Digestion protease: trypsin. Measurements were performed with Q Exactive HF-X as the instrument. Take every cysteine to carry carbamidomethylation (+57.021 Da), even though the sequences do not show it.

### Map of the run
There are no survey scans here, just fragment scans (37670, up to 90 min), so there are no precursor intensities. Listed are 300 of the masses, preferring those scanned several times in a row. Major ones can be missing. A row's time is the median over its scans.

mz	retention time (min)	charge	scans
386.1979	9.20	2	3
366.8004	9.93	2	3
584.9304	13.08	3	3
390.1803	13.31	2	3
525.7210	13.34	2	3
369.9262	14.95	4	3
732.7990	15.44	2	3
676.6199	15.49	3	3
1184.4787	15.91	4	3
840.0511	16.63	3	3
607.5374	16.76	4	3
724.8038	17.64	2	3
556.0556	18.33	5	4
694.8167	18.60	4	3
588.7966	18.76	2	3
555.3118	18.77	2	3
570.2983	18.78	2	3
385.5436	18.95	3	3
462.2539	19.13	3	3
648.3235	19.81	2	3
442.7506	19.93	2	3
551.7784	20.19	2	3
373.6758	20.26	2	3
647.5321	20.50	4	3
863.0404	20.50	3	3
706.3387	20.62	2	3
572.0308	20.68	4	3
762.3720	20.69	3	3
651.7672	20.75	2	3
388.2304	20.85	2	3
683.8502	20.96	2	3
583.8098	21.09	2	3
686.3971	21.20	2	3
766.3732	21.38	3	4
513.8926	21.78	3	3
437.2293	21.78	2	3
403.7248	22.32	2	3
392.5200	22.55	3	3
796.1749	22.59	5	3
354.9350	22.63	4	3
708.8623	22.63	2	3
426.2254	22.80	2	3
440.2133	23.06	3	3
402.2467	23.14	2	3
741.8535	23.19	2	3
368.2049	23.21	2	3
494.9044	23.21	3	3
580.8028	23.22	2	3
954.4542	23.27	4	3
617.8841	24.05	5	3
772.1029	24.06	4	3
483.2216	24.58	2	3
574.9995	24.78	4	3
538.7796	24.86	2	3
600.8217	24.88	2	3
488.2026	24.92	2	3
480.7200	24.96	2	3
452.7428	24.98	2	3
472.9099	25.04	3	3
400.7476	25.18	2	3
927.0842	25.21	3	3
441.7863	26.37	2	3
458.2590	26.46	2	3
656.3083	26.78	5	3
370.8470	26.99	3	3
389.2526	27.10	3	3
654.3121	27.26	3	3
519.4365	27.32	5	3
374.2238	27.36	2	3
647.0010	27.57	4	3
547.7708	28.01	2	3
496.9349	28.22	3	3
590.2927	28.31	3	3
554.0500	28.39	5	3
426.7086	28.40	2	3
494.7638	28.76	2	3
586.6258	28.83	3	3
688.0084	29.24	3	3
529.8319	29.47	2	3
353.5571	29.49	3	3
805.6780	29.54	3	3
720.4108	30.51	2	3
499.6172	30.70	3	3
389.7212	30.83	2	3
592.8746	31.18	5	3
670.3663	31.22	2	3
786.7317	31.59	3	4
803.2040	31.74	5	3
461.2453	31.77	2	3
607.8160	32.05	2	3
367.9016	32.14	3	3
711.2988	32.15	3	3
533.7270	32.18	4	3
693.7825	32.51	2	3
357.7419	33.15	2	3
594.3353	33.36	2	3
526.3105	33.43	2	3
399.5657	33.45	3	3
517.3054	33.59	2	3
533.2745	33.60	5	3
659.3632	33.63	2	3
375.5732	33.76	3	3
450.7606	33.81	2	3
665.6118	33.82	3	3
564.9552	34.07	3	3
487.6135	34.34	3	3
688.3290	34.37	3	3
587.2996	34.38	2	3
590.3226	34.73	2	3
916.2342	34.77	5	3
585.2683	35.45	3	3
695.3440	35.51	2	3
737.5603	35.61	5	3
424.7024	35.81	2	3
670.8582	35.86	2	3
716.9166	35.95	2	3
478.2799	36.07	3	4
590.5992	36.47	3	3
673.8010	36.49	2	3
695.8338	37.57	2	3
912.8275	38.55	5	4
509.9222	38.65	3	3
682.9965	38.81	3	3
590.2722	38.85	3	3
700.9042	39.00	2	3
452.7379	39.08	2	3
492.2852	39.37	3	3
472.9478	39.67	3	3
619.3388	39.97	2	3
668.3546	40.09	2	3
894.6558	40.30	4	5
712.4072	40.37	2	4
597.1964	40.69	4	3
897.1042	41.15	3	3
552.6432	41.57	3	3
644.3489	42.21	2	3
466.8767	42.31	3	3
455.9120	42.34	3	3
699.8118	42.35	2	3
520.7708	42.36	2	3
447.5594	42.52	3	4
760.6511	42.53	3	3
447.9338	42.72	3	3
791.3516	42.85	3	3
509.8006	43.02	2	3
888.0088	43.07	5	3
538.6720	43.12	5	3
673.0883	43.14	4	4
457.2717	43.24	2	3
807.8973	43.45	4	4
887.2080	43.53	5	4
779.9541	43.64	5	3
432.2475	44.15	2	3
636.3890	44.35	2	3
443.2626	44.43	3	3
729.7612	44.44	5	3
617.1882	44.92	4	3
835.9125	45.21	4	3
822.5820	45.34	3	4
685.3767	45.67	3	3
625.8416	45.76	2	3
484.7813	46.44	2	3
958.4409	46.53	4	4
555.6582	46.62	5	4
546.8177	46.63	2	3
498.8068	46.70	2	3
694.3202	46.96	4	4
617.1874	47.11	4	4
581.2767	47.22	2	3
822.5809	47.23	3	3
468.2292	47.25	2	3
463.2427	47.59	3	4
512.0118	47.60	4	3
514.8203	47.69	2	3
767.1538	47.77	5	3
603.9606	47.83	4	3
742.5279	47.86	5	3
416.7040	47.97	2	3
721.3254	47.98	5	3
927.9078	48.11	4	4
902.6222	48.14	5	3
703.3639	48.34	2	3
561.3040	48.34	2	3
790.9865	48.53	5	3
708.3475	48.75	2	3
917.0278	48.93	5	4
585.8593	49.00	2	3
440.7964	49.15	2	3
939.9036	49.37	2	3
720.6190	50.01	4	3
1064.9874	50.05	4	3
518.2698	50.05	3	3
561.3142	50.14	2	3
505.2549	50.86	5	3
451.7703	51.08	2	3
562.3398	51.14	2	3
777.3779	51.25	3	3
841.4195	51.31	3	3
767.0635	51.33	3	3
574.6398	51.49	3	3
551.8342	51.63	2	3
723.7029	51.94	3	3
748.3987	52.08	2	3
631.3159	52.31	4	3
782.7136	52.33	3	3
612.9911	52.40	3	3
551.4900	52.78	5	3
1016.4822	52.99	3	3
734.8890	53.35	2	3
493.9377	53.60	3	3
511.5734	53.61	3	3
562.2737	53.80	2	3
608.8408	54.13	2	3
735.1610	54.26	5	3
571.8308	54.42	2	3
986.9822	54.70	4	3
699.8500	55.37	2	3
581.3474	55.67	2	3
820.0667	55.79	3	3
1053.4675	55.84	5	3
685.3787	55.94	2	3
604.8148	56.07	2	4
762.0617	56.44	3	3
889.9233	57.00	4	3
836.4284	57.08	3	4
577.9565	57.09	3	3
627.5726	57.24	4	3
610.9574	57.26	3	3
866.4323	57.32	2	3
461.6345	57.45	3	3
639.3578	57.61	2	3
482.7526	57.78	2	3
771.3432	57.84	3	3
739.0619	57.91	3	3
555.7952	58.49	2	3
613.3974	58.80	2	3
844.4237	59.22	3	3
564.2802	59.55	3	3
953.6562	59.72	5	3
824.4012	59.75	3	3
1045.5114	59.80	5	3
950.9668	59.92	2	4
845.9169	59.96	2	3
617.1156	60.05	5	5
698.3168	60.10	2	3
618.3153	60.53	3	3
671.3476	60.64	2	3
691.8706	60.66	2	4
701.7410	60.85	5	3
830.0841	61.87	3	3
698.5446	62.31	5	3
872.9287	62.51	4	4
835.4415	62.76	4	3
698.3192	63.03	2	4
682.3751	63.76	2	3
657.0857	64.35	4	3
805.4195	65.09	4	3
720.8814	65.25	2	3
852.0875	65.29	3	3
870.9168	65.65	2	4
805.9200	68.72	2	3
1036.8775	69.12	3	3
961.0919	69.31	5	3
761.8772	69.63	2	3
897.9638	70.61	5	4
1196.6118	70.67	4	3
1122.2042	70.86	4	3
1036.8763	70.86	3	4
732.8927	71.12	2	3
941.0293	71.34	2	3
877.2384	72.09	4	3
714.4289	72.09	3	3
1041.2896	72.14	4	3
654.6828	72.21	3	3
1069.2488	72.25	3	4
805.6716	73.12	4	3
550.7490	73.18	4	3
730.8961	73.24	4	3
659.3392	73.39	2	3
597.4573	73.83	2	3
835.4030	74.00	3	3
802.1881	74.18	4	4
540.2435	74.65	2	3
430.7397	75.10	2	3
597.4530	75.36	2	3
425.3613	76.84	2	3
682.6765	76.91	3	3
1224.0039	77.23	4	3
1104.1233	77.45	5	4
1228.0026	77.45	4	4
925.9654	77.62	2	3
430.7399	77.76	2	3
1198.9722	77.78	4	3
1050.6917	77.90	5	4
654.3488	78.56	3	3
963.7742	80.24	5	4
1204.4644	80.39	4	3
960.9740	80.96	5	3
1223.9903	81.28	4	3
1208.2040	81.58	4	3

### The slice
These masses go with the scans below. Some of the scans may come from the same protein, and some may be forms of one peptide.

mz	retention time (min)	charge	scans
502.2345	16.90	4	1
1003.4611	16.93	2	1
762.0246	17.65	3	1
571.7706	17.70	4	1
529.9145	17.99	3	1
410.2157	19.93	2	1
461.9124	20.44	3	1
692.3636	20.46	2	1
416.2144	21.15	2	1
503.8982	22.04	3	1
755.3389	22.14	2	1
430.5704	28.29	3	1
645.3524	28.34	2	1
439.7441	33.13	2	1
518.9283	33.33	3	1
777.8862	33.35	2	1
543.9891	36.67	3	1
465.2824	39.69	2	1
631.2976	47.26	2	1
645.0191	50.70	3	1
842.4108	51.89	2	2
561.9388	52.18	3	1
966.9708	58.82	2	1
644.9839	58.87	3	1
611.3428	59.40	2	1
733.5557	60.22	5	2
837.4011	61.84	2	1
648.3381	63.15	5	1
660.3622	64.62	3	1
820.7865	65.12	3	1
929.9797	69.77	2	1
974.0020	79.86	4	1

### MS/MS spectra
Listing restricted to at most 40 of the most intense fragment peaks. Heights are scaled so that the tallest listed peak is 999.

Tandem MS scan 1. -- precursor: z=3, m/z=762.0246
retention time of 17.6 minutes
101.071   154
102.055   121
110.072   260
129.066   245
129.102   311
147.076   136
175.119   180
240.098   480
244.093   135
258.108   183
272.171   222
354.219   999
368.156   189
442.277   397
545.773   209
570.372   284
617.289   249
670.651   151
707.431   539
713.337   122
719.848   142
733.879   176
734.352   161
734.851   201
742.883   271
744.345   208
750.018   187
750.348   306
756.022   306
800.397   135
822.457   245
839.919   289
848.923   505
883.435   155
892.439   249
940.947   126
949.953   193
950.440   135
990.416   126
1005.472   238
Peak identities: 175.119: y1 +R, 272.171: y2 +P, 442.277: y4 +GL, 570.372: y5 +K, 707.431: y6 +H, 354.219: y6^2+, 822.457: y7 +D, 742.883: y13^2+, 800.397: y14^2+ +D, 848.923: y15^2+ +P, 892.439: y16^2+ +S, 949.953: y17^2+ +D, 258.108: b2 +EQ, 733.879: y13-18^2+, 839.919: y15-18^2+, 883.435: y16-18^2+, 940.947: y17-18^2+, 1005.472: y18-17^2+, 240.098: b2-18, 368.156: b3-18, 102.055: a1, 756.022: precursor-18^3+, 244.093: int. QD, 101.071: immonium Q, 110.072: immonium H
Proposed sequence: EQQDSPDGKDSFQDHKGLPR, very strong

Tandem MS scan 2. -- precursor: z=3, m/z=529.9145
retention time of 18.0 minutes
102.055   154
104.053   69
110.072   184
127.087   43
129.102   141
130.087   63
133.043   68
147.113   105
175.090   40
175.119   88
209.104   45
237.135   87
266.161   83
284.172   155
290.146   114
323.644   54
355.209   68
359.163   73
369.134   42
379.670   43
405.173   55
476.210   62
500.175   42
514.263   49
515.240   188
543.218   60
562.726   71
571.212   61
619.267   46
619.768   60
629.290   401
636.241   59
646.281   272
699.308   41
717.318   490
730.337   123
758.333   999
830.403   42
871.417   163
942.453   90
Peak identities: 147.113: y1 +K, 284.172: y2 +H, 355.209: y3 +A, 515.240: y4 +C, 646.281: y5 +M, 323.644: y5^2+, 717.318: y6 +A, 359.163: y6^2+, 830.403: y7 +I, 514.263: b4, 629.290: b5 +D, 758.333: b6 +E, 379.670: b6^2+, 871.417: b7 +I, 942.453: b8 +A, 129.102: y1-18, 130.087: y1-17, 266.161: y2-18, 730.337: a6, 209.104: int. AH, 369.134: int. CAH, 500.175: int. MCAH, 102.055: immonium E, 104.053: immonium M, 110.072: immonium H, 133.043: immonium C(cam)
Proposed sequence: VREEDEIAMCAHK, very strong

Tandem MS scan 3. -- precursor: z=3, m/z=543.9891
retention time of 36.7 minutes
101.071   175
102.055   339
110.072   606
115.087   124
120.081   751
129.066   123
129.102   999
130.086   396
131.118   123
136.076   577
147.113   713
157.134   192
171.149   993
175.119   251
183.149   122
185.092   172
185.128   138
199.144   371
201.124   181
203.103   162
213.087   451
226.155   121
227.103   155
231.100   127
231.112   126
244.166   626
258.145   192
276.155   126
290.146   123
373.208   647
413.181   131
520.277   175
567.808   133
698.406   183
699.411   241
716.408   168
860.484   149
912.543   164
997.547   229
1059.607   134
Peak identities: 147.113: y1 +K, 276.155: y2 +E, 373.208: y3 +P, 520.277: y4 +F, 860.484: y8, 997.547: y9 +H, 567.808: y10^2+ +H, 716.408: y13^2+ +IAL, 199.144: b2 +VV, 129.102: y1-18, 130.086: y1-17, 258.145: y2-18, 171.149: a2, 157.134: int. IA-28, 185.128: int. IA, 227.103: int. PE, 102.055: immonium E, 110.072: immonium H, 120.081: immonium F
Proposed sequence: VVIALHHGLAVFPEK, very strong

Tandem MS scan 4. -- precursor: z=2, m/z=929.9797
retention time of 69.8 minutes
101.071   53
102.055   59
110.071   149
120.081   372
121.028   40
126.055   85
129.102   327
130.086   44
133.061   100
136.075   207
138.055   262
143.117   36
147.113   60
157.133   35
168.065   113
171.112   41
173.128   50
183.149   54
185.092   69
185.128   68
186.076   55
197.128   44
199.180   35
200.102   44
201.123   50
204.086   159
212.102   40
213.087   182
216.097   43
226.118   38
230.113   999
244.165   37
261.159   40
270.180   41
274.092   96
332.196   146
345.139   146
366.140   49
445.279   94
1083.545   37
Peak identities: 133.061: y1 +N, 230.113: y2 +P, 345.139: y3 +D, 185.128: b2 +AI, 332.196: b3 +F, 445.279: b4 +I, 212.102: y2-18, 213.087: y2-17, 1083.545: b10-17, 157.133: a2, 143.117: int. LG-28, 171.112: int. LG, 261.159: int. IF, 102.055: immonium E, 120.081: immonium F
Proposed sequence: AIFILNEANNLGMLDPN, strong

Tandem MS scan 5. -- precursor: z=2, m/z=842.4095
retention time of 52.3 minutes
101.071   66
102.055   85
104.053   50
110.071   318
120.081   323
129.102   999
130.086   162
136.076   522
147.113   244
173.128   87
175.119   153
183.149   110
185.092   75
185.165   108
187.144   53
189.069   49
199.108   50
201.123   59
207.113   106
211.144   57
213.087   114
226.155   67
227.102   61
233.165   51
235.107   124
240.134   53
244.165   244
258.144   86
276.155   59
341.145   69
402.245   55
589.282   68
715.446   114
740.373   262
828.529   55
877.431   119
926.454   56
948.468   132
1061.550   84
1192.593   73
Peak identities: 175.119: y1 +R, 740.373: y6, 877.431: y7 +H, 948.468: y8 +A, 1061.550: y9 +L, 1192.593: y10 +M, 189.069: b2 +MG, 104.053: immonium M, 110.071: immonium H, 120.081: immonium F, 136.076: immonium Y
Proposed sequence: MGVGFMLAHPYGFTR, very strong

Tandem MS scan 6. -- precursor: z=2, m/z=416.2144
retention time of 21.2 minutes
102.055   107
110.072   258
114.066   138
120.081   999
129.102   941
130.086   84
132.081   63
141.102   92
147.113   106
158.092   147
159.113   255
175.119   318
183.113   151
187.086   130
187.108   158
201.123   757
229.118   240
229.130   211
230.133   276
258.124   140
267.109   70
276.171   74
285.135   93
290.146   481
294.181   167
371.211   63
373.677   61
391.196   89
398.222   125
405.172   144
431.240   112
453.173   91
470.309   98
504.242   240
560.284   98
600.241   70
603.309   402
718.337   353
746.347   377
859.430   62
Peak identities: 175.119: y1 +R, 290.146: y2 +D, 405.172: y3 +D, 504.242: y4 +V, 603.309: y5 +V, 718.337: y6 +D, 229.118: b2 +LD, 158.092: y1-17, 201.123: a2
Proposed sequence: LDVVDDR, very strong
Probable second peptide in the scan: FKDLGEEHFK, 3+, precursor 417.21. Ions: 147.113: y1, 276.171: b2, 294.181: y2, 391.196: b3, 431.240: y3, 560.284: y4, 746.347: y6, 859.430: y7

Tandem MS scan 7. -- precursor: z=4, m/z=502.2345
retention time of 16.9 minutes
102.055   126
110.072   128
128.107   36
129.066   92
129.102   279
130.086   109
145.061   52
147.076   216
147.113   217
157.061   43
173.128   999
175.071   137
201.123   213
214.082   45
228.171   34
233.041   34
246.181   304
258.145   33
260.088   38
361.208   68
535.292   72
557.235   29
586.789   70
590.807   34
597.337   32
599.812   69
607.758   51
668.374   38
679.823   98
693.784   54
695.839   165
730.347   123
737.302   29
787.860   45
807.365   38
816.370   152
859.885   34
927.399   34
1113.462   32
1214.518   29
Peak identities: 147.113: y1 +K, 246.181: y2 +V, 361.208: y3 +D, 597.337: y5 +HV, 668.374: y6 +A, 586.789: y10^2+, 679.823: y12^2+ +GE, 730.347: y13^2+ +T, 787.860: y14^2+ +D, 816.370: y15^2+ +G, 859.885: y16^2+ +S, 201.123: b2 +SL, 129.102: y1-18, 130.086: y1-17, 228.171: y2-18, 807.365: y15-18^2+, 173.128: a2, 145.061: int. SG, 147.076: int. SS-28, 157.061: int. SS-18, 175.071: int. SS, 260.088: int. SGD, 102.055: immonium E, 110.072: immonium H
Proposed sequence: SLSSGDTGECTDKAHVDVK, very strong

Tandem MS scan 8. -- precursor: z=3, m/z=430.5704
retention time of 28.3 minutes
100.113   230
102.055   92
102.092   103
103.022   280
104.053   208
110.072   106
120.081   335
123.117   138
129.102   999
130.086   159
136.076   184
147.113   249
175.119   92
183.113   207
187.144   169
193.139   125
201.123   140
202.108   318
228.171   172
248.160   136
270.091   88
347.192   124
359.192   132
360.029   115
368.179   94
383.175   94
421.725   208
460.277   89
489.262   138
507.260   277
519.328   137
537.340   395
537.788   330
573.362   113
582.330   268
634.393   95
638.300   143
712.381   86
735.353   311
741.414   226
Peak identities: 147.113: y1 +K, 248.160: y2 +T, 507.260: y4 +MQ, 638.300: y5 +M, 735.353: y6 +P, 368.179: y6^2+, 129.102: y1-18, 130.086: y1-17, 359.192: y3-17, 537.340: b5-18, 634.393: b6-18, 102.055: a1, 201.123: a2, 104.053: immonium M
Proposed sequence: EVVKVPMMQTK, very strong

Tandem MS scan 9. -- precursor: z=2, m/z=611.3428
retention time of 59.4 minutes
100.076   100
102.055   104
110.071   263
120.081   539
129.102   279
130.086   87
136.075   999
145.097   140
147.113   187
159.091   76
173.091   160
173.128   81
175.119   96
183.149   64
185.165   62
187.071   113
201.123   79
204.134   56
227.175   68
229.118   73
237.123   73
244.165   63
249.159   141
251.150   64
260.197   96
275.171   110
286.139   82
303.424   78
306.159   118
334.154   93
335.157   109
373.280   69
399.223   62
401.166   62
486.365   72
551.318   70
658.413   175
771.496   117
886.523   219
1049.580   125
Peak identities: 147.113: y1 +K, 260.197: y2 +L, 373.280: y3 +L, 486.365: y4 +I, 658.413: y6 +GD, 771.496: y7 +L, 886.523: y8 +D, 1049.580: y9 +Y, 173.091: b2 +AT, 129.102: y1-18, 130.086: y1-17, 145.097: a2, 201.123: int. DL-28, 227.175: int. IL, 229.118: int. DL, 286.139: int. DLG, 399.223: int. LGDI, 401.166: int. DLGD, 136.075: immonium Y
Proposed sequence: ATYDLGDILLK, very strong

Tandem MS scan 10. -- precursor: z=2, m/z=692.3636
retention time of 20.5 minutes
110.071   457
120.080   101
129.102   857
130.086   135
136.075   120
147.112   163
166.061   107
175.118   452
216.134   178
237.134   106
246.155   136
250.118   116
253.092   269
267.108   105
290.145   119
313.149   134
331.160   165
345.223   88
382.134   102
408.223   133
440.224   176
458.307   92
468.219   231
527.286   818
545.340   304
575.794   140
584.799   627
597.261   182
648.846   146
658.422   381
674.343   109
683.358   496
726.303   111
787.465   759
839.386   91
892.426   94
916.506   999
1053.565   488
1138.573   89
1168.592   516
Peak identities: 175.118: y1 +R, 246.155: y2 +A, 345.223: y3 +V, 458.307: y4 +L, 545.340: y5 +S, 658.422: y6 +L, 787.465: y7 +E, 916.506: y8 +E, 1053.565: y9 +H, 527.286: y9^2+, 1168.592: y10 +D, 584.799: y10^2+, 648.846: y11^2+ +K, 216.134: b2 +SK, 331.160: b3 +D, 468.219: b4 +H, 597.261: b5 +E, 726.303: b6 +E, 839.386: b7 +L, 1138.573: b10 +SLV, 575.794: y10-18^2+, 313.149: b3-18, 440.224: a4, 683.358: precursor-18^2+, 253.092: int. DH, 267.108: int. HE, 382.134: int. DHE, 110.071: immonium H
Proposed sequence: SKDHEELSLVAR, very strong

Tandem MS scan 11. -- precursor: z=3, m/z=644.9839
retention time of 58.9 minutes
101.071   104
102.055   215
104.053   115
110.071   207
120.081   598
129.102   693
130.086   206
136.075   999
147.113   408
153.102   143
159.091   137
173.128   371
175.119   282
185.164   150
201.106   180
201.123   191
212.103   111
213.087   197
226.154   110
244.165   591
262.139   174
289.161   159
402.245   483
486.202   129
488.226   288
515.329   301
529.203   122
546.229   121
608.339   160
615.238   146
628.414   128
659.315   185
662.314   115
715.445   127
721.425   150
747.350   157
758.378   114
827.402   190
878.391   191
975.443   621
Peak identities: 147.113: y1 +K, 262.139: y2 +D, 747.350: y6, 878.391: y7 +M, 975.443: y8 +P, 488.226: y8^2+, 212.103: b2 +NP, 546.229: b5 +NGY, 659.315: b6 +L, 758.378: b7 +V, 129.102: y1-18, 130.086: y1-17, 529.203: b5-17, 827.402: b8-18, 486.202: int. PMQE, 101.071: immonium Q, 102.055: immonium E, 104.053: immonium M, 136.075: immonium Y
Proposed sequence: NPNGYLVSIPMQELDDK, very strong

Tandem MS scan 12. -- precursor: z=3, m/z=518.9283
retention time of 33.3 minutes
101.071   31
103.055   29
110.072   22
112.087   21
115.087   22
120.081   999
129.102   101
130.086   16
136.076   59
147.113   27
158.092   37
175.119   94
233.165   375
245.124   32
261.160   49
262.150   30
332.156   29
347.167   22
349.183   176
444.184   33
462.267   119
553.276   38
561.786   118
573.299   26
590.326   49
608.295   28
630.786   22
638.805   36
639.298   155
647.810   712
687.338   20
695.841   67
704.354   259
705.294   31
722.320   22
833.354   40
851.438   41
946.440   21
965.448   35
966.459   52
Peak identities: 175.119: y1 +R, 262.150: y2 +S, 349.183: y3 +S, 462.267: y4 +L, 590.326: y5 +Q, 851.438: y7 +FN, 966.459: y8 +D, 561.786: y9^2+ +R, 647.810: y11^2+ +GD, 704.354: y12^2+ +L, 261.160: b2 +FL, 965.448: b8, 158.092: y1-17, 245.124: y2-17, 332.156: y3-17, 573.299: y5-17, 687.338: y6-17, 553.276: y9-17^2+, 639.298: y11-17^2+, 695.841: y12-17^2+, 638.805: b11-17^2+, 233.165: a2, 444.184: int. GDRD, 101.071: immonium Q, 112.087: immonium R-17, 120.081: immonium F
Proposed sequence: FLGDRDFNQLSSR, very strong

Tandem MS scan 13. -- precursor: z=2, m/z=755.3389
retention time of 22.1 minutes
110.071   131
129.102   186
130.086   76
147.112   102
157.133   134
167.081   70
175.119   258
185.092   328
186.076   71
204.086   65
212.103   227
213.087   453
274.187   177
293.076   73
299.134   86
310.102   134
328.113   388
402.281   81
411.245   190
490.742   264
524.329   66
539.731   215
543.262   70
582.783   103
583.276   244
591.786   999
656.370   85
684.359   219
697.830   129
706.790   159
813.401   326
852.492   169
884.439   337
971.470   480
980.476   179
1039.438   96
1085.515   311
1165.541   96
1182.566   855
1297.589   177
Peak identities: 175.119: y1 +R, 274.187: y2 +V, 411.245: y3 +H, 524.329: y4 +L, 684.359: y5 +C, 813.401: y6 +E, 884.439: y7 +A, 971.470: y8 +S, 1085.515: y9 +N, 543.262: y9^2+, 1182.566: y10 +P, 591.786: y10^2+, 1297.589: y11 +D, 697.830: y12^2+ +P, 213.087: b2 +DP, 328.113: b3 +D, 1165.541: y10-17, 582.783: y10-18^2+, 583.276: y10-17^2+, 310.102: b3-18, 185.092: a2, 212.103: int. PN, 299.134: int. PNS, 110.071: immonium H
Proposed sequence: DPDPNSAECLHVR, very strong

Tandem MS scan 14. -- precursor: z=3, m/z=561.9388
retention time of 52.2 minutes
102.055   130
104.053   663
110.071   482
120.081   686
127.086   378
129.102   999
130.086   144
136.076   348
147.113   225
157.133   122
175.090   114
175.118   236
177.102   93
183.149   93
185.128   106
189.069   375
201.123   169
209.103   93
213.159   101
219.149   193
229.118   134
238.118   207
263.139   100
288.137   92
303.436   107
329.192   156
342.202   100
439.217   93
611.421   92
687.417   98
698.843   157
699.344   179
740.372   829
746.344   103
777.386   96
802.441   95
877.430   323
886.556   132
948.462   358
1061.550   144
The same neutral mass as scan 5, in a different charge state and at about the same time. The peaks in common include scan 5's b2, y1, y6, y7, y8 and y9.
Peak identities: 175.118: y1 +R, 740.372: y6, 877.430: y7 +H, 439.217: y7^2+, 948.462: y8 +A, 1061.550: y9 +L, 698.843: y12^2+ +GFM, 189.069: b2 +MG, 288.137: b3 +V, 746.344: b14-18^2+, 157.133: int. LA-28, 185.128: int. LA, 209.103: int. AH, 104.053: immonium M, 110.071: immonium H, 120.081: immonium F, 136.076: immonium Y, 699.344: y12^2+ isotope
Proposed sequence: MGVGFMLAHPYGFTR, strong

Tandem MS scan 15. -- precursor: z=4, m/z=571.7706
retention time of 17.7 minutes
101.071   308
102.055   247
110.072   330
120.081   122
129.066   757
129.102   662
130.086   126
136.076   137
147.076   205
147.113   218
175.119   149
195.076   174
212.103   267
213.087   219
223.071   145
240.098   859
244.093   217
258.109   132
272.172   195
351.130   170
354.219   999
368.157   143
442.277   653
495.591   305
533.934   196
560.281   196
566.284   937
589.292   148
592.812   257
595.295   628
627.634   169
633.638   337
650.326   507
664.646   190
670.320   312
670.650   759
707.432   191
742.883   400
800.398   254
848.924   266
The same neutral mass as scan 1, in a different charge state and at about the same time. Recurring here: that scan's y1, y2, y4, y6, y6^2+, y13^2+, y14^2+ and y15^2+.
Peak identities: 175.119: y1 +R, 272.172: y2 +P, 442.277: y4 +GL, 707.432: y6 +HK, 354.219: y6^2+, 592.812: y10^2+, 650.326: y11^2+ +D, 742.883: y13^2+ +GK, 495.591: y13^3+, 800.398: y14^2+ +D, 533.934: y14^3+, 848.924: y15^2+ +P, 566.284: y15^3+, 595.295: y16^3+ +S, 633.638: y17^3+ +D, 258.109: b2 +EQ, 240.098: b2-18, 368.157: b3-18, 102.055: a1, 213.087: int. PD, 244.093: int. QD, 101.071: immonium Q, 110.072: immonium H, 120.081: immonium F
Proposed sequence: EQQDSPDGKDSFQDHKGLPR, very strong

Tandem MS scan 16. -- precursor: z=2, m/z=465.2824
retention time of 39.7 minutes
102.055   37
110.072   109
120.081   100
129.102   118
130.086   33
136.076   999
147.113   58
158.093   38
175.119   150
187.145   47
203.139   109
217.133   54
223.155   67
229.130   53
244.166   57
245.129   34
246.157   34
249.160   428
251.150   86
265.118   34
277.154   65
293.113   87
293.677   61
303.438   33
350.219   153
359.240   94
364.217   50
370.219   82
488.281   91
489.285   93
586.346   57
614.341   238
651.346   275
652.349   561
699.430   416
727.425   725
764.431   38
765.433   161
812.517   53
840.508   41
Peak identities: 203.139: y2 +IA, 370.219: b3 +VNR, 614.341: b5 +PF, 727.425: b6 +L, 364.217: b6^2+, 840.508: b7 +I, 586.346: a5, 699.430: a6, 812.517: a7, 120.081: immonium F
Proposed sequence: VNRPFLIA, strong

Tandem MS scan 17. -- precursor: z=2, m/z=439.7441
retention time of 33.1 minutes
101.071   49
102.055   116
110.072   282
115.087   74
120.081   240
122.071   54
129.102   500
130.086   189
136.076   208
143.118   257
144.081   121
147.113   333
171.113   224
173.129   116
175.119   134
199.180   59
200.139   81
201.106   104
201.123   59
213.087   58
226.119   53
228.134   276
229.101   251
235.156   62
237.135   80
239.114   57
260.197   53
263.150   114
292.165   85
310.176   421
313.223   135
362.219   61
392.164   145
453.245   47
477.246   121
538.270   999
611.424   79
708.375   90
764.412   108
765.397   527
Peak identities: 147.113: y1 +K, 310.176: y2 +Y, 538.270: y4 +PM, 708.375: y6 +GI, 765.397: y7 +G, 171.113: b2 +LG, 228.134: b3 +G, 129.102: y1-18, 130.086: y1-17, 292.165: y2-18, 143.118: a2, 200.139: a3, 201.106: int. PM-28, 229.101: int. PM, 392.164: int. PMY, 136.076: immonium Y
Proposed sequence: LGGIPMYK, very strong

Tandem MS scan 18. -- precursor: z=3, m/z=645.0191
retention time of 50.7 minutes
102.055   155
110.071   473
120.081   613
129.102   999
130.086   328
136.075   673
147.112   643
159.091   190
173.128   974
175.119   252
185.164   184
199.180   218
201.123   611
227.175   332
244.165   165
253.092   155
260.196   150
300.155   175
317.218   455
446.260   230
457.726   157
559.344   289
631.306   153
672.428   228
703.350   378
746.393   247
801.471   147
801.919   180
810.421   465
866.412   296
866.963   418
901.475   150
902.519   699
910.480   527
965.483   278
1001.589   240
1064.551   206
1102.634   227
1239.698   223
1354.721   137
Peak identities: 147.112: y1 +K, 260.196: y2 +L, 317.218: y3 +G, 446.260: y4 +E, 559.344: y5 +L, 672.428: y6 +I, 801.471: y7 +E, 902.519: y8 +T, 1001.589: y9 +V, 1102.634: y10 +T, 1239.698: y11 +H, 1354.721: y12 +D, 746.393: y13^2+ +H, 810.421: y15^2+ +GA, 866.963: y16^2+ +L, 910.480: y17^2+ +S, 201.123: b2 +LS, 631.306: b12^2+, 129.102: y1-18, 130.086: y1-17, 901.475: y17-18^2+, 457.726: b9-18^2+, 173.128: a2, 199.180: int. IL-28, 227.175: int. IL, 253.092: int. HD, 300.155: int. LEG, 102.055: immonium E, 110.071: immonium H
Proposed sequence: LSLGAHDHTVTEILEGLK, very strong

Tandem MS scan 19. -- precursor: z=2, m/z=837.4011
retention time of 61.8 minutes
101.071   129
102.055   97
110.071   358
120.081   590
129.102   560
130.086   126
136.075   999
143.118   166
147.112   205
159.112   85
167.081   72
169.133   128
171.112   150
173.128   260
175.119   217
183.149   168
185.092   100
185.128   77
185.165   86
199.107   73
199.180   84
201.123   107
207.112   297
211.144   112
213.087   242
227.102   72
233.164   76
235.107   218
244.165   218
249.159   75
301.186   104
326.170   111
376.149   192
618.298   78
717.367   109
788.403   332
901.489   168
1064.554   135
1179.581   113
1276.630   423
Peak identities: 175.119: y1 +R, 618.298: y4 +EWQ, 717.367: y5 +V, 788.403: y6 +A, 901.489: y7 +I, 1064.554: y8 +Y, 1179.581: y9 +D, 1276.630: y10 +P, 235.107: b2 +SF, 207.112: a2, 143.118: int. AV-28, 171.112: int. AV, 185.092: int. PD-28, 185.128: int. IA, 213.087: int. PD, 376.149: int. YPD, 101.071: immonium Q, 102.055: immonium E, 120.081: immonium F, 136.075: immonium Y
Proposed sequence: SFYPDYIAVEWQR, very strong

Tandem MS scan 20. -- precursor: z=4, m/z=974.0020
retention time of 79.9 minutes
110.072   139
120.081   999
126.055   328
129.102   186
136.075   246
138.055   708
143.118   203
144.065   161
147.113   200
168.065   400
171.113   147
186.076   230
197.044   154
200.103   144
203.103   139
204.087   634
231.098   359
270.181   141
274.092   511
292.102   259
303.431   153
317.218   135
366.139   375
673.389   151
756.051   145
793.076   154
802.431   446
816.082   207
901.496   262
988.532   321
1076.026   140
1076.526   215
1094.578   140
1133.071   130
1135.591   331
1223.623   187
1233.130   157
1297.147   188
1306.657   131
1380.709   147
Peak identities: 147.113: y1 +K, 317.218: y3 +AV, 673.389: y6 +QDI, 802.431: y7 +E, 901.496: y8 +V, 988.532: y9 +S, 1135.591: y10 +F, 231.098: b2 +TE, 1094.578: b10, 1076.026: b18^2+, 793.076: b20^3+ +IL, 129.102: y1-18, 1223.623: b21-18^2+, 1297.147: b22-18^2+, 203.103: a2, 143.118: int. AV-28, 171.113: int. AV, 110.072: immonium H, 120.081: immonium F, 136.075: immonium Y, 1076.526: b18^2+ isotope
Proposed sequence: TEVSTNHVLIYFEELTHHILSFFFSVEQDIAVK, strong

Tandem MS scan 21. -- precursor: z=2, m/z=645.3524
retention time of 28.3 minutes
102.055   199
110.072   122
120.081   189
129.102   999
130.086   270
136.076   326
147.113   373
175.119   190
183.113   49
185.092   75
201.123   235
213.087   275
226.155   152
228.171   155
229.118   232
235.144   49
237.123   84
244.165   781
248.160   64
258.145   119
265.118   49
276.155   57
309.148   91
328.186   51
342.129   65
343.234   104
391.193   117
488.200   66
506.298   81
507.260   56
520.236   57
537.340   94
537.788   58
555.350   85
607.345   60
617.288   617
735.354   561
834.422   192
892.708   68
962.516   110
Same neutral mass as scan 8, at another charge and at about the same time. The peaks in common include that scan's y1, y2, y4 and y6.
Peak identities: 147.113: y1 +K, 248.160: y2 +T, 507.260: y4 +MQ, 735.354: y6 +PM, 834.422: y7 +V, 962.516: y8 +K, 229.118: b2 +EV, 328.186: b3 +V, 555.350: b5 +KV, 129.102: y1-18, 130.086: y1-17, 537.340: b5-18, 102.055: a1, 201.123: a2, 488.200: int. PMMQ
Proposed sequence: EVVKVPMMQTK, very strong

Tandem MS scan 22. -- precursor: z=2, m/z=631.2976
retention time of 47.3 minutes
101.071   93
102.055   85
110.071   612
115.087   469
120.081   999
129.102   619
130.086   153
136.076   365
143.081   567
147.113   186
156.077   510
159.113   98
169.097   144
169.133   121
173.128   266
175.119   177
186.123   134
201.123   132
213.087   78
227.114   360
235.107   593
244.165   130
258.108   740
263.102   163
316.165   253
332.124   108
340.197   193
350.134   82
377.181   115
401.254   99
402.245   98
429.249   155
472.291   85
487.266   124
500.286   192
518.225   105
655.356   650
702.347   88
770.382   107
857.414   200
Peak identities: 156.077: y1 +H, 227.114: y2 +A, 340.197: y3 +L, 487.266: y4 +F, 655.356: y6 +PA, 770.382: y7 +D, 857.414: y8 +S, 143.081: b2 +AA, 258.108: b3 +D, 115.087: a2, 169.097: int. PA, 213.087: int. DP, 235.107: int. FS, 263.102: int. DF, 316.165: int. PAF, 332.124: int. DFS-18, 350.134: int. DFS, 429.249: int. PAFL, 500.286: int. PAFLA, 110.071: immonium H, 120.081: immonium F
Proposed sequence: AADFSDPAFLAH, very strong

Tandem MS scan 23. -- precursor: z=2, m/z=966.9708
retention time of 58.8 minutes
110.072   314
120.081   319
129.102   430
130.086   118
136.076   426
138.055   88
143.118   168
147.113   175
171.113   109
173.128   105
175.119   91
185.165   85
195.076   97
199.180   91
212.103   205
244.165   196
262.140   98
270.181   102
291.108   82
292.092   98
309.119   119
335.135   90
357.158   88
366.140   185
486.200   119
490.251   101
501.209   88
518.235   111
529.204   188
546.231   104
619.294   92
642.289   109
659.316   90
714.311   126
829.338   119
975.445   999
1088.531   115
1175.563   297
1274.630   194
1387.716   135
The same neutral mass as scan 11, at another charge and at about the same time. Shared peaks include scan 11's b2, b5, b6, y1, y2 and y8.
Peak identities: 147.113: y1 +K, 262.140: y2 +D, 490.251: y4 +LD, 619.294: y5 +E, 975.445: y8 +PMQ, 1088.531: y9 +I, 1175.563: y10 +S, 1274.630: y11 +V, 1387.716: y12 +L, 212.103: b2 +NP, 546.231: b5 +NGY, 659.316: b6 +L, 129.102: y1-18, 130.086: y1-17, 195.076: b2-17, 309.119: b3-17, 366.140: b4-17, 529.204: b5-17, 642.289: b6-17, 518.235: a5, 335.135: int. NGY, 357.158: int. PMQ, 486.200: int. PMQE, 714.311: int. PMQELD, 136.076: immonium Y
Proposed sequence: NPNGYLVSIPMQELDDK, very strong

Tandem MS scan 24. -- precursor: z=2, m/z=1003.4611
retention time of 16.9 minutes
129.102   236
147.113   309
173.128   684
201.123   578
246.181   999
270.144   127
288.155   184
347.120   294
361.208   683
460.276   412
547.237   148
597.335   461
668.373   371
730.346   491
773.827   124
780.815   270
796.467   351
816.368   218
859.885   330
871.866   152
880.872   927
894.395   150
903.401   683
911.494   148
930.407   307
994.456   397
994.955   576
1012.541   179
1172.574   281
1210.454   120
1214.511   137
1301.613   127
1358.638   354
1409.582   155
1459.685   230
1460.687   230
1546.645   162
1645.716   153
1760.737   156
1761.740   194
Same neutral mass as scan 7, at another charge and at about the same time. Shared peaks include that scan's y1, y2, y3, y5, y6, y13^2+, y15^2+ and y16^2+.
Peak identities: 147.113: y1 +K, 246.181: y2 +V, 361.208: y3 +D, 460.276: y4 +V, 597.335: y5 +H, 668.373: y6 +A, 796.467: y7 +K, 911.494: y8 +D, 1012.541: y9 +T, 1172.574: y10 +C, 1301.613: y11 +E, 1358.638: y12 +G, 1459.685: y13 +T, 730.346: y13^2+, 816.368: y15^2+ +GD, 859.885: y16^2+ +S, 903.401: y17^2+ +S, 201.123: b2 +SL, 288.155: b3 +S, 547.237: b6 +SGD, 1210.454: b12, 1409.582: b14 +KA, 1546.645: b15 +H, 773.827: b15^2+, 1645.716: b16 +V, 1760.737: b17 +D, 880.872: b17^2+, 930.407: b18^2+ +V, 129.102: y1-18, 894.395: y17-18^2+, 270.144: b3-18, 871.866: b17-18^2+, 173.128: a2, 994.456: precursor-18^2+, 994.955: precursor-17^2+, 347.120: int. SSGD, 1460.687: y13 isotope, 1761.740: b17 isotope
Proposed sequence: SLSSGDTGECTDKAHVDVK, very strong

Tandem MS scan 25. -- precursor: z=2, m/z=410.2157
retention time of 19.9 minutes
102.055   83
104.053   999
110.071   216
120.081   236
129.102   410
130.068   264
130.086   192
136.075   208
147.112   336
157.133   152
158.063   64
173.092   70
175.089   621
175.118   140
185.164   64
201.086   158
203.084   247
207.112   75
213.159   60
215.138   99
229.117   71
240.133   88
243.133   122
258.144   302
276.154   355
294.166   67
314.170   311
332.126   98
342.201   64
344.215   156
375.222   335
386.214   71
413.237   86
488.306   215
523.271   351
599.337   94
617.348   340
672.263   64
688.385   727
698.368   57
Peak identities: 147.112: y1 +K, 276.154: y2 +E, 375.222: y3 +V, 488.306: y4 +I, 617.348: y5 +E, 688.385: y6 +A, 203.084: b2 +MA, 332.126: b3 +E, 129.102: y1-18, 130.086: y1-17, 258.144: y2-18, 599.337: y5-18, 175.089: a2, 173.092: int. AE-28, 185.164: int. IV-28, 201.086: int. AE, 213.159: int. IV, 215.138: int. EI-28, 229.117: int. VE, 243.133: int. EI, 314.170: int. AEI, 342.201: int. EIV, 413.237: int. AEIV, 102.055: immonium E, 104.053: immonium M
Proposed sequence: MAEIVEK, very strong

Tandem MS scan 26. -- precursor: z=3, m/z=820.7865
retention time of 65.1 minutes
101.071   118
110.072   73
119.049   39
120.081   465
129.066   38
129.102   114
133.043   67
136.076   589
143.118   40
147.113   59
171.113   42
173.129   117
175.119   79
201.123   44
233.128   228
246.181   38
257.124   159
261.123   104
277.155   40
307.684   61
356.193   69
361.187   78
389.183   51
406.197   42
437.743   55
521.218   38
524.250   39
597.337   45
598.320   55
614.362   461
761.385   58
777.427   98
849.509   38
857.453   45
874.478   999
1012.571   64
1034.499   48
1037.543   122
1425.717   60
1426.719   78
Peak identities: 147.113: y1 +K, 246.181: y2 +V, 849.509: y7, 1012.571: y8 +Y, 171.113: b2 +VA, 129.102: y1-18, 143.118: a2, 110.072: immonium H, 136.076: immonium Y
Proposed sequence: VADAHLDKVESIAVYYLVLDVK, weak

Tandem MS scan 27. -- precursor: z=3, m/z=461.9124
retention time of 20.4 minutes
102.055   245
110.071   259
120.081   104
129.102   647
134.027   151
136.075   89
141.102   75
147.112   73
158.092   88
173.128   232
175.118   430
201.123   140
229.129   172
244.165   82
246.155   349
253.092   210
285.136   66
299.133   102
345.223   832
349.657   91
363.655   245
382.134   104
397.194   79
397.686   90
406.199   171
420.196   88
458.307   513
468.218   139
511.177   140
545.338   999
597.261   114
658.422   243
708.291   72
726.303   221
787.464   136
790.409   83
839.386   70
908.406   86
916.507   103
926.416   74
The same neutral mass as scan 10, at another charge and at about the same time. The peaks in common include that scan's y1, y2, y3, y4, y5, y6, y7 and y8.
Peak identities: 175.118: y1 +R, 246.155: y2 +A, 345.223: y3 +V, 458.307: y4 +L, 545.338: y5 +S, 658.422: y6 +L, 787.464: y7 +E, 916.507: y8 +E, 468.218: b4, 597.261: b5 +E, 299.133: b5^2+, 726.303: b6 +E, 363.655: b6^2+, 839.386: b7 +L, 420.196: b7^2+, 926.416: b8 +S, 158.092: y1-17, 229.129: y2-17, 708.291: b6-18, 908.406: b8-18, 173.128: int. LS-28, 201.123: int. LS, 253.092: int. DH, 382.134: int. DHE, 511.177: int. DHEE, 102.055: immonium E, 110.071: immonium H
Proposed sequence: SKDHEELSLVAR, very strong

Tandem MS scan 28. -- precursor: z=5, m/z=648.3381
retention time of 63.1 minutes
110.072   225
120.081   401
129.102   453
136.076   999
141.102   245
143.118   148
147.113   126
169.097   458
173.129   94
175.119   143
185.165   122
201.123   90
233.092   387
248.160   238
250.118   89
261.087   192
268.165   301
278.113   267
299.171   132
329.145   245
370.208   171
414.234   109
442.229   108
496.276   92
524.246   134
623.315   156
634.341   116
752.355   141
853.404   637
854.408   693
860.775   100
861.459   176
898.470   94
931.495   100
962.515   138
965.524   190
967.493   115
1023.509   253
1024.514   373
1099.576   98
Peak identities: 147.113: y1 +K, 248.160: y2 +T, 634.341: y6, 861.459: y8 +NL, 962.515: y9 +T, 1099.576: y10 +H, 965.524: y17^2+, 860.775: y22^3+, 898.470: y23^3+ +I, 931.495: y24^3+ +V, 278.113: b2 +YN, 129.102: y1-18, 261.087: b2-17, 250.118: a2, 268.165: int. PAV, 496.276: int. PAVID, 110.072: immonium H, 120.081: immonium F, 136.076: immonium Y
Proposed sequence: YNPAVIDFEMKPIHEILQHTNLGSLETK, strong

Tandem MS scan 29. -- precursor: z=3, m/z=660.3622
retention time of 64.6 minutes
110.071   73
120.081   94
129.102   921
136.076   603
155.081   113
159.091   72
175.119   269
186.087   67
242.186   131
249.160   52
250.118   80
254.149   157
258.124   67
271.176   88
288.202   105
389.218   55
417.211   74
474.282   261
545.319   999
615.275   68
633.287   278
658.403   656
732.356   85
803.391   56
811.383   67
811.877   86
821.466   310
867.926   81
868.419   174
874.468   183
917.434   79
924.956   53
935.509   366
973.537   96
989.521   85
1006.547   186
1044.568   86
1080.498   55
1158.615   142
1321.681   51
Peak identities: 175.119: y1 +R, 288.202: y2 +I, 474.282: y3 +W, 545.319: y4 +A, 821.466: y6 +YL, 935.509: y7 +N, 1006.547: y8 +A, 242.186: b2 +LK, 874.468: b8, 973.537: b9 +V, 1044.568: b10 +A, 1158.615: b11 +N, 1321.681: b12 +Y, 271.176: y2-17, 989.521: y8-17, 155.081: int. PG, 186.087: int. AN, 254.149: int. PGV, 258.124: int. AW, 417.211: int. PGVY, 633.287: int. PGVYTD, 136.076: immonium Y, 159.091: immonium W
Proposed sequence: LKPGVYTDVANYLAWIR, very strong

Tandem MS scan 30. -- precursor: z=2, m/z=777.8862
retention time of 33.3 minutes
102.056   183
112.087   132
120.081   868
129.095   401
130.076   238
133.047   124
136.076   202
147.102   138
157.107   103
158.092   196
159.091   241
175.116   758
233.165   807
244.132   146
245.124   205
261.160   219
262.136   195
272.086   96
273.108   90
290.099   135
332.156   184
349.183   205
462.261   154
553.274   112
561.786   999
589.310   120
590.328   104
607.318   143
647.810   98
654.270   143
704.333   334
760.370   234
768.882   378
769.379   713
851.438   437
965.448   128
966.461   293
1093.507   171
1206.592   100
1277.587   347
Same neutral mass as scan 12, in a different charge state and at about the same time. Recurring here: scan 12's b8, y1, y3, y5, y7, y8, y9^2+ and y11^2+.
Peak identities: 175.116: y1 +R, 349.183: y3 +SS, 590.328: y5 +QL, 851.438: y7 +FN, 966.461: y8 +D, 561.786: y9^2+ +R, 647.810: y11^2+ +GD, 261.160: b2 +FL, 589.310: b5 +GDR, 704.333: b6 +D, 965.448: b8 +FN, 1093.507: b9 +Q, 1206.592: b10 +L, 157.107: y1-18, 158.092: y1-17, 245.124: y2-17, 332.156: y3-17, 553.274: y9-17^2+, 1277.587: y11-17, 233.165: a2, 768.882: precursor-18^2+, 769.379: precursor-17^2+, 112.087: immonium R-17, 120.081: immonium F
Proposed sequence: FLGDRDFNQLSSR, very strong

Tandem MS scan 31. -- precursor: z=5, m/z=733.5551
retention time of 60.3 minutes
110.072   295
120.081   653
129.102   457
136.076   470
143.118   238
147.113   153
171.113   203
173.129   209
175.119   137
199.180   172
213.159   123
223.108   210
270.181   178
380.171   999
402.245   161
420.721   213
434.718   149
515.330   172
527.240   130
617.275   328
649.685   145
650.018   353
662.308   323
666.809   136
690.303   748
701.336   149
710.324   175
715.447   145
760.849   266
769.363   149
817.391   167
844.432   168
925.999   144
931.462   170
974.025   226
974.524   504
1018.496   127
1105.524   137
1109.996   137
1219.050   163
Peak identities: 175.119: y1 +R, 617.275: y11^2+, 666.809: y12^2+ +V, 710.324: y13^2+ +S, 760.849: y14^2+ +T, 817.391: y15^2+ +L, 110.072: immonium H, 136.076: immonium Y
Proposed sequence: AGEEEPLAVAWSTHGPADLVLTSVGPQHAGTYSCR, weak

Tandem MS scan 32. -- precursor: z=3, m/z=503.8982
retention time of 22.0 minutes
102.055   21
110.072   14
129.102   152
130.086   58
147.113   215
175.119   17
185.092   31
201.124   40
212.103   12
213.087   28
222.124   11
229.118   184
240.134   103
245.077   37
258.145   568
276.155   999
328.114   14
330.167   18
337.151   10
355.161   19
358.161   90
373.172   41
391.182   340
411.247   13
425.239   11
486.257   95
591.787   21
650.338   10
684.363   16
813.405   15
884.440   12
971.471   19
The same neutral mass as scan 13, in a different charge state and at about the same time. Recurring here: scan 13's b3, y1, y3, y5, y6, y7, y8 and y10^2+.
Peak identities: 175.119: y1 +R, 411.247: y3 +HV, 684.363: y5 +CL, 813.405: y6 +E, 884.440: y7 +A, 971.471: y8 +S, 591.787: y10^2+ +PN, 213.087: b2 +DP, 328.114: b3 +D, 185.092: a2, 102.055: immonium E, 110.072: immonium H
Proposed sequence: DPDPNSAECLHVR, strong

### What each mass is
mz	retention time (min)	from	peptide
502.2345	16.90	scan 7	SLSSGDTGECTDKAHVDVK
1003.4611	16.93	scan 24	SLSSGDTGECTDKAHVDVK
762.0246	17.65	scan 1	EQQDSPDGKDSFQDHKGLPR
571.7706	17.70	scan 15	EQQDSPDGKDSFQDHKGLPR
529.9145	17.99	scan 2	VREEDEIAMCAHK
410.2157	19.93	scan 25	MAEIVEK
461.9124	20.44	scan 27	SKDHEELSLVAR
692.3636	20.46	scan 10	SKDHEELSLVAR
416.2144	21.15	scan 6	LDVVDDR
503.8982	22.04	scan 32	DPDPNSAECLHVR
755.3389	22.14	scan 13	DPDPNSAECLHVR
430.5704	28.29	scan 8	EVVKVPMMQTK
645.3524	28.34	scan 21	EVVKVPMMQTK
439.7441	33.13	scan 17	LGGIPMYK
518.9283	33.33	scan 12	FLGDRDFNQLSSR
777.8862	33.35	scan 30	FLGDRDFNQLSSR
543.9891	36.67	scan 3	VVIALHHGLAVFPEK
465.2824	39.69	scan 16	VNRPFLIA
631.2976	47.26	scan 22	AADFSDPAFLAH
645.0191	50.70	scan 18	LSLGAHDHTVTEILEGLK
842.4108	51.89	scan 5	MGVGFMLAHPYGFTR
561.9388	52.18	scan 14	MGVGFMLAHPYGFTR
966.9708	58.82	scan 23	NPNGYLVSIPMQELDDK
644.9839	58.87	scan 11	NPNGYLVSIPMQELDDK
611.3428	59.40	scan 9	ATYDLGDILLK
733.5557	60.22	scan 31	AGEEEPLAVAWSTHGPADLVLTSVGPQHAGTYSCR (uncertain)
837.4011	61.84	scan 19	SFYPDYIAVEWQR
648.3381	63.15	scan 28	YNPAVIDFEMKPIHEILQHTNLGSLETK
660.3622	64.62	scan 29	LKPGVYTDVANYLAWIR
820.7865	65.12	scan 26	VADAHLDKVESIAVYYLVLDVK (uncertain)
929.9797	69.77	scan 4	AIFILNEANNLGMLDPN
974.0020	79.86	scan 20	TEVSTNHVLIYFEELTHHILSFFFSVEQDIAVK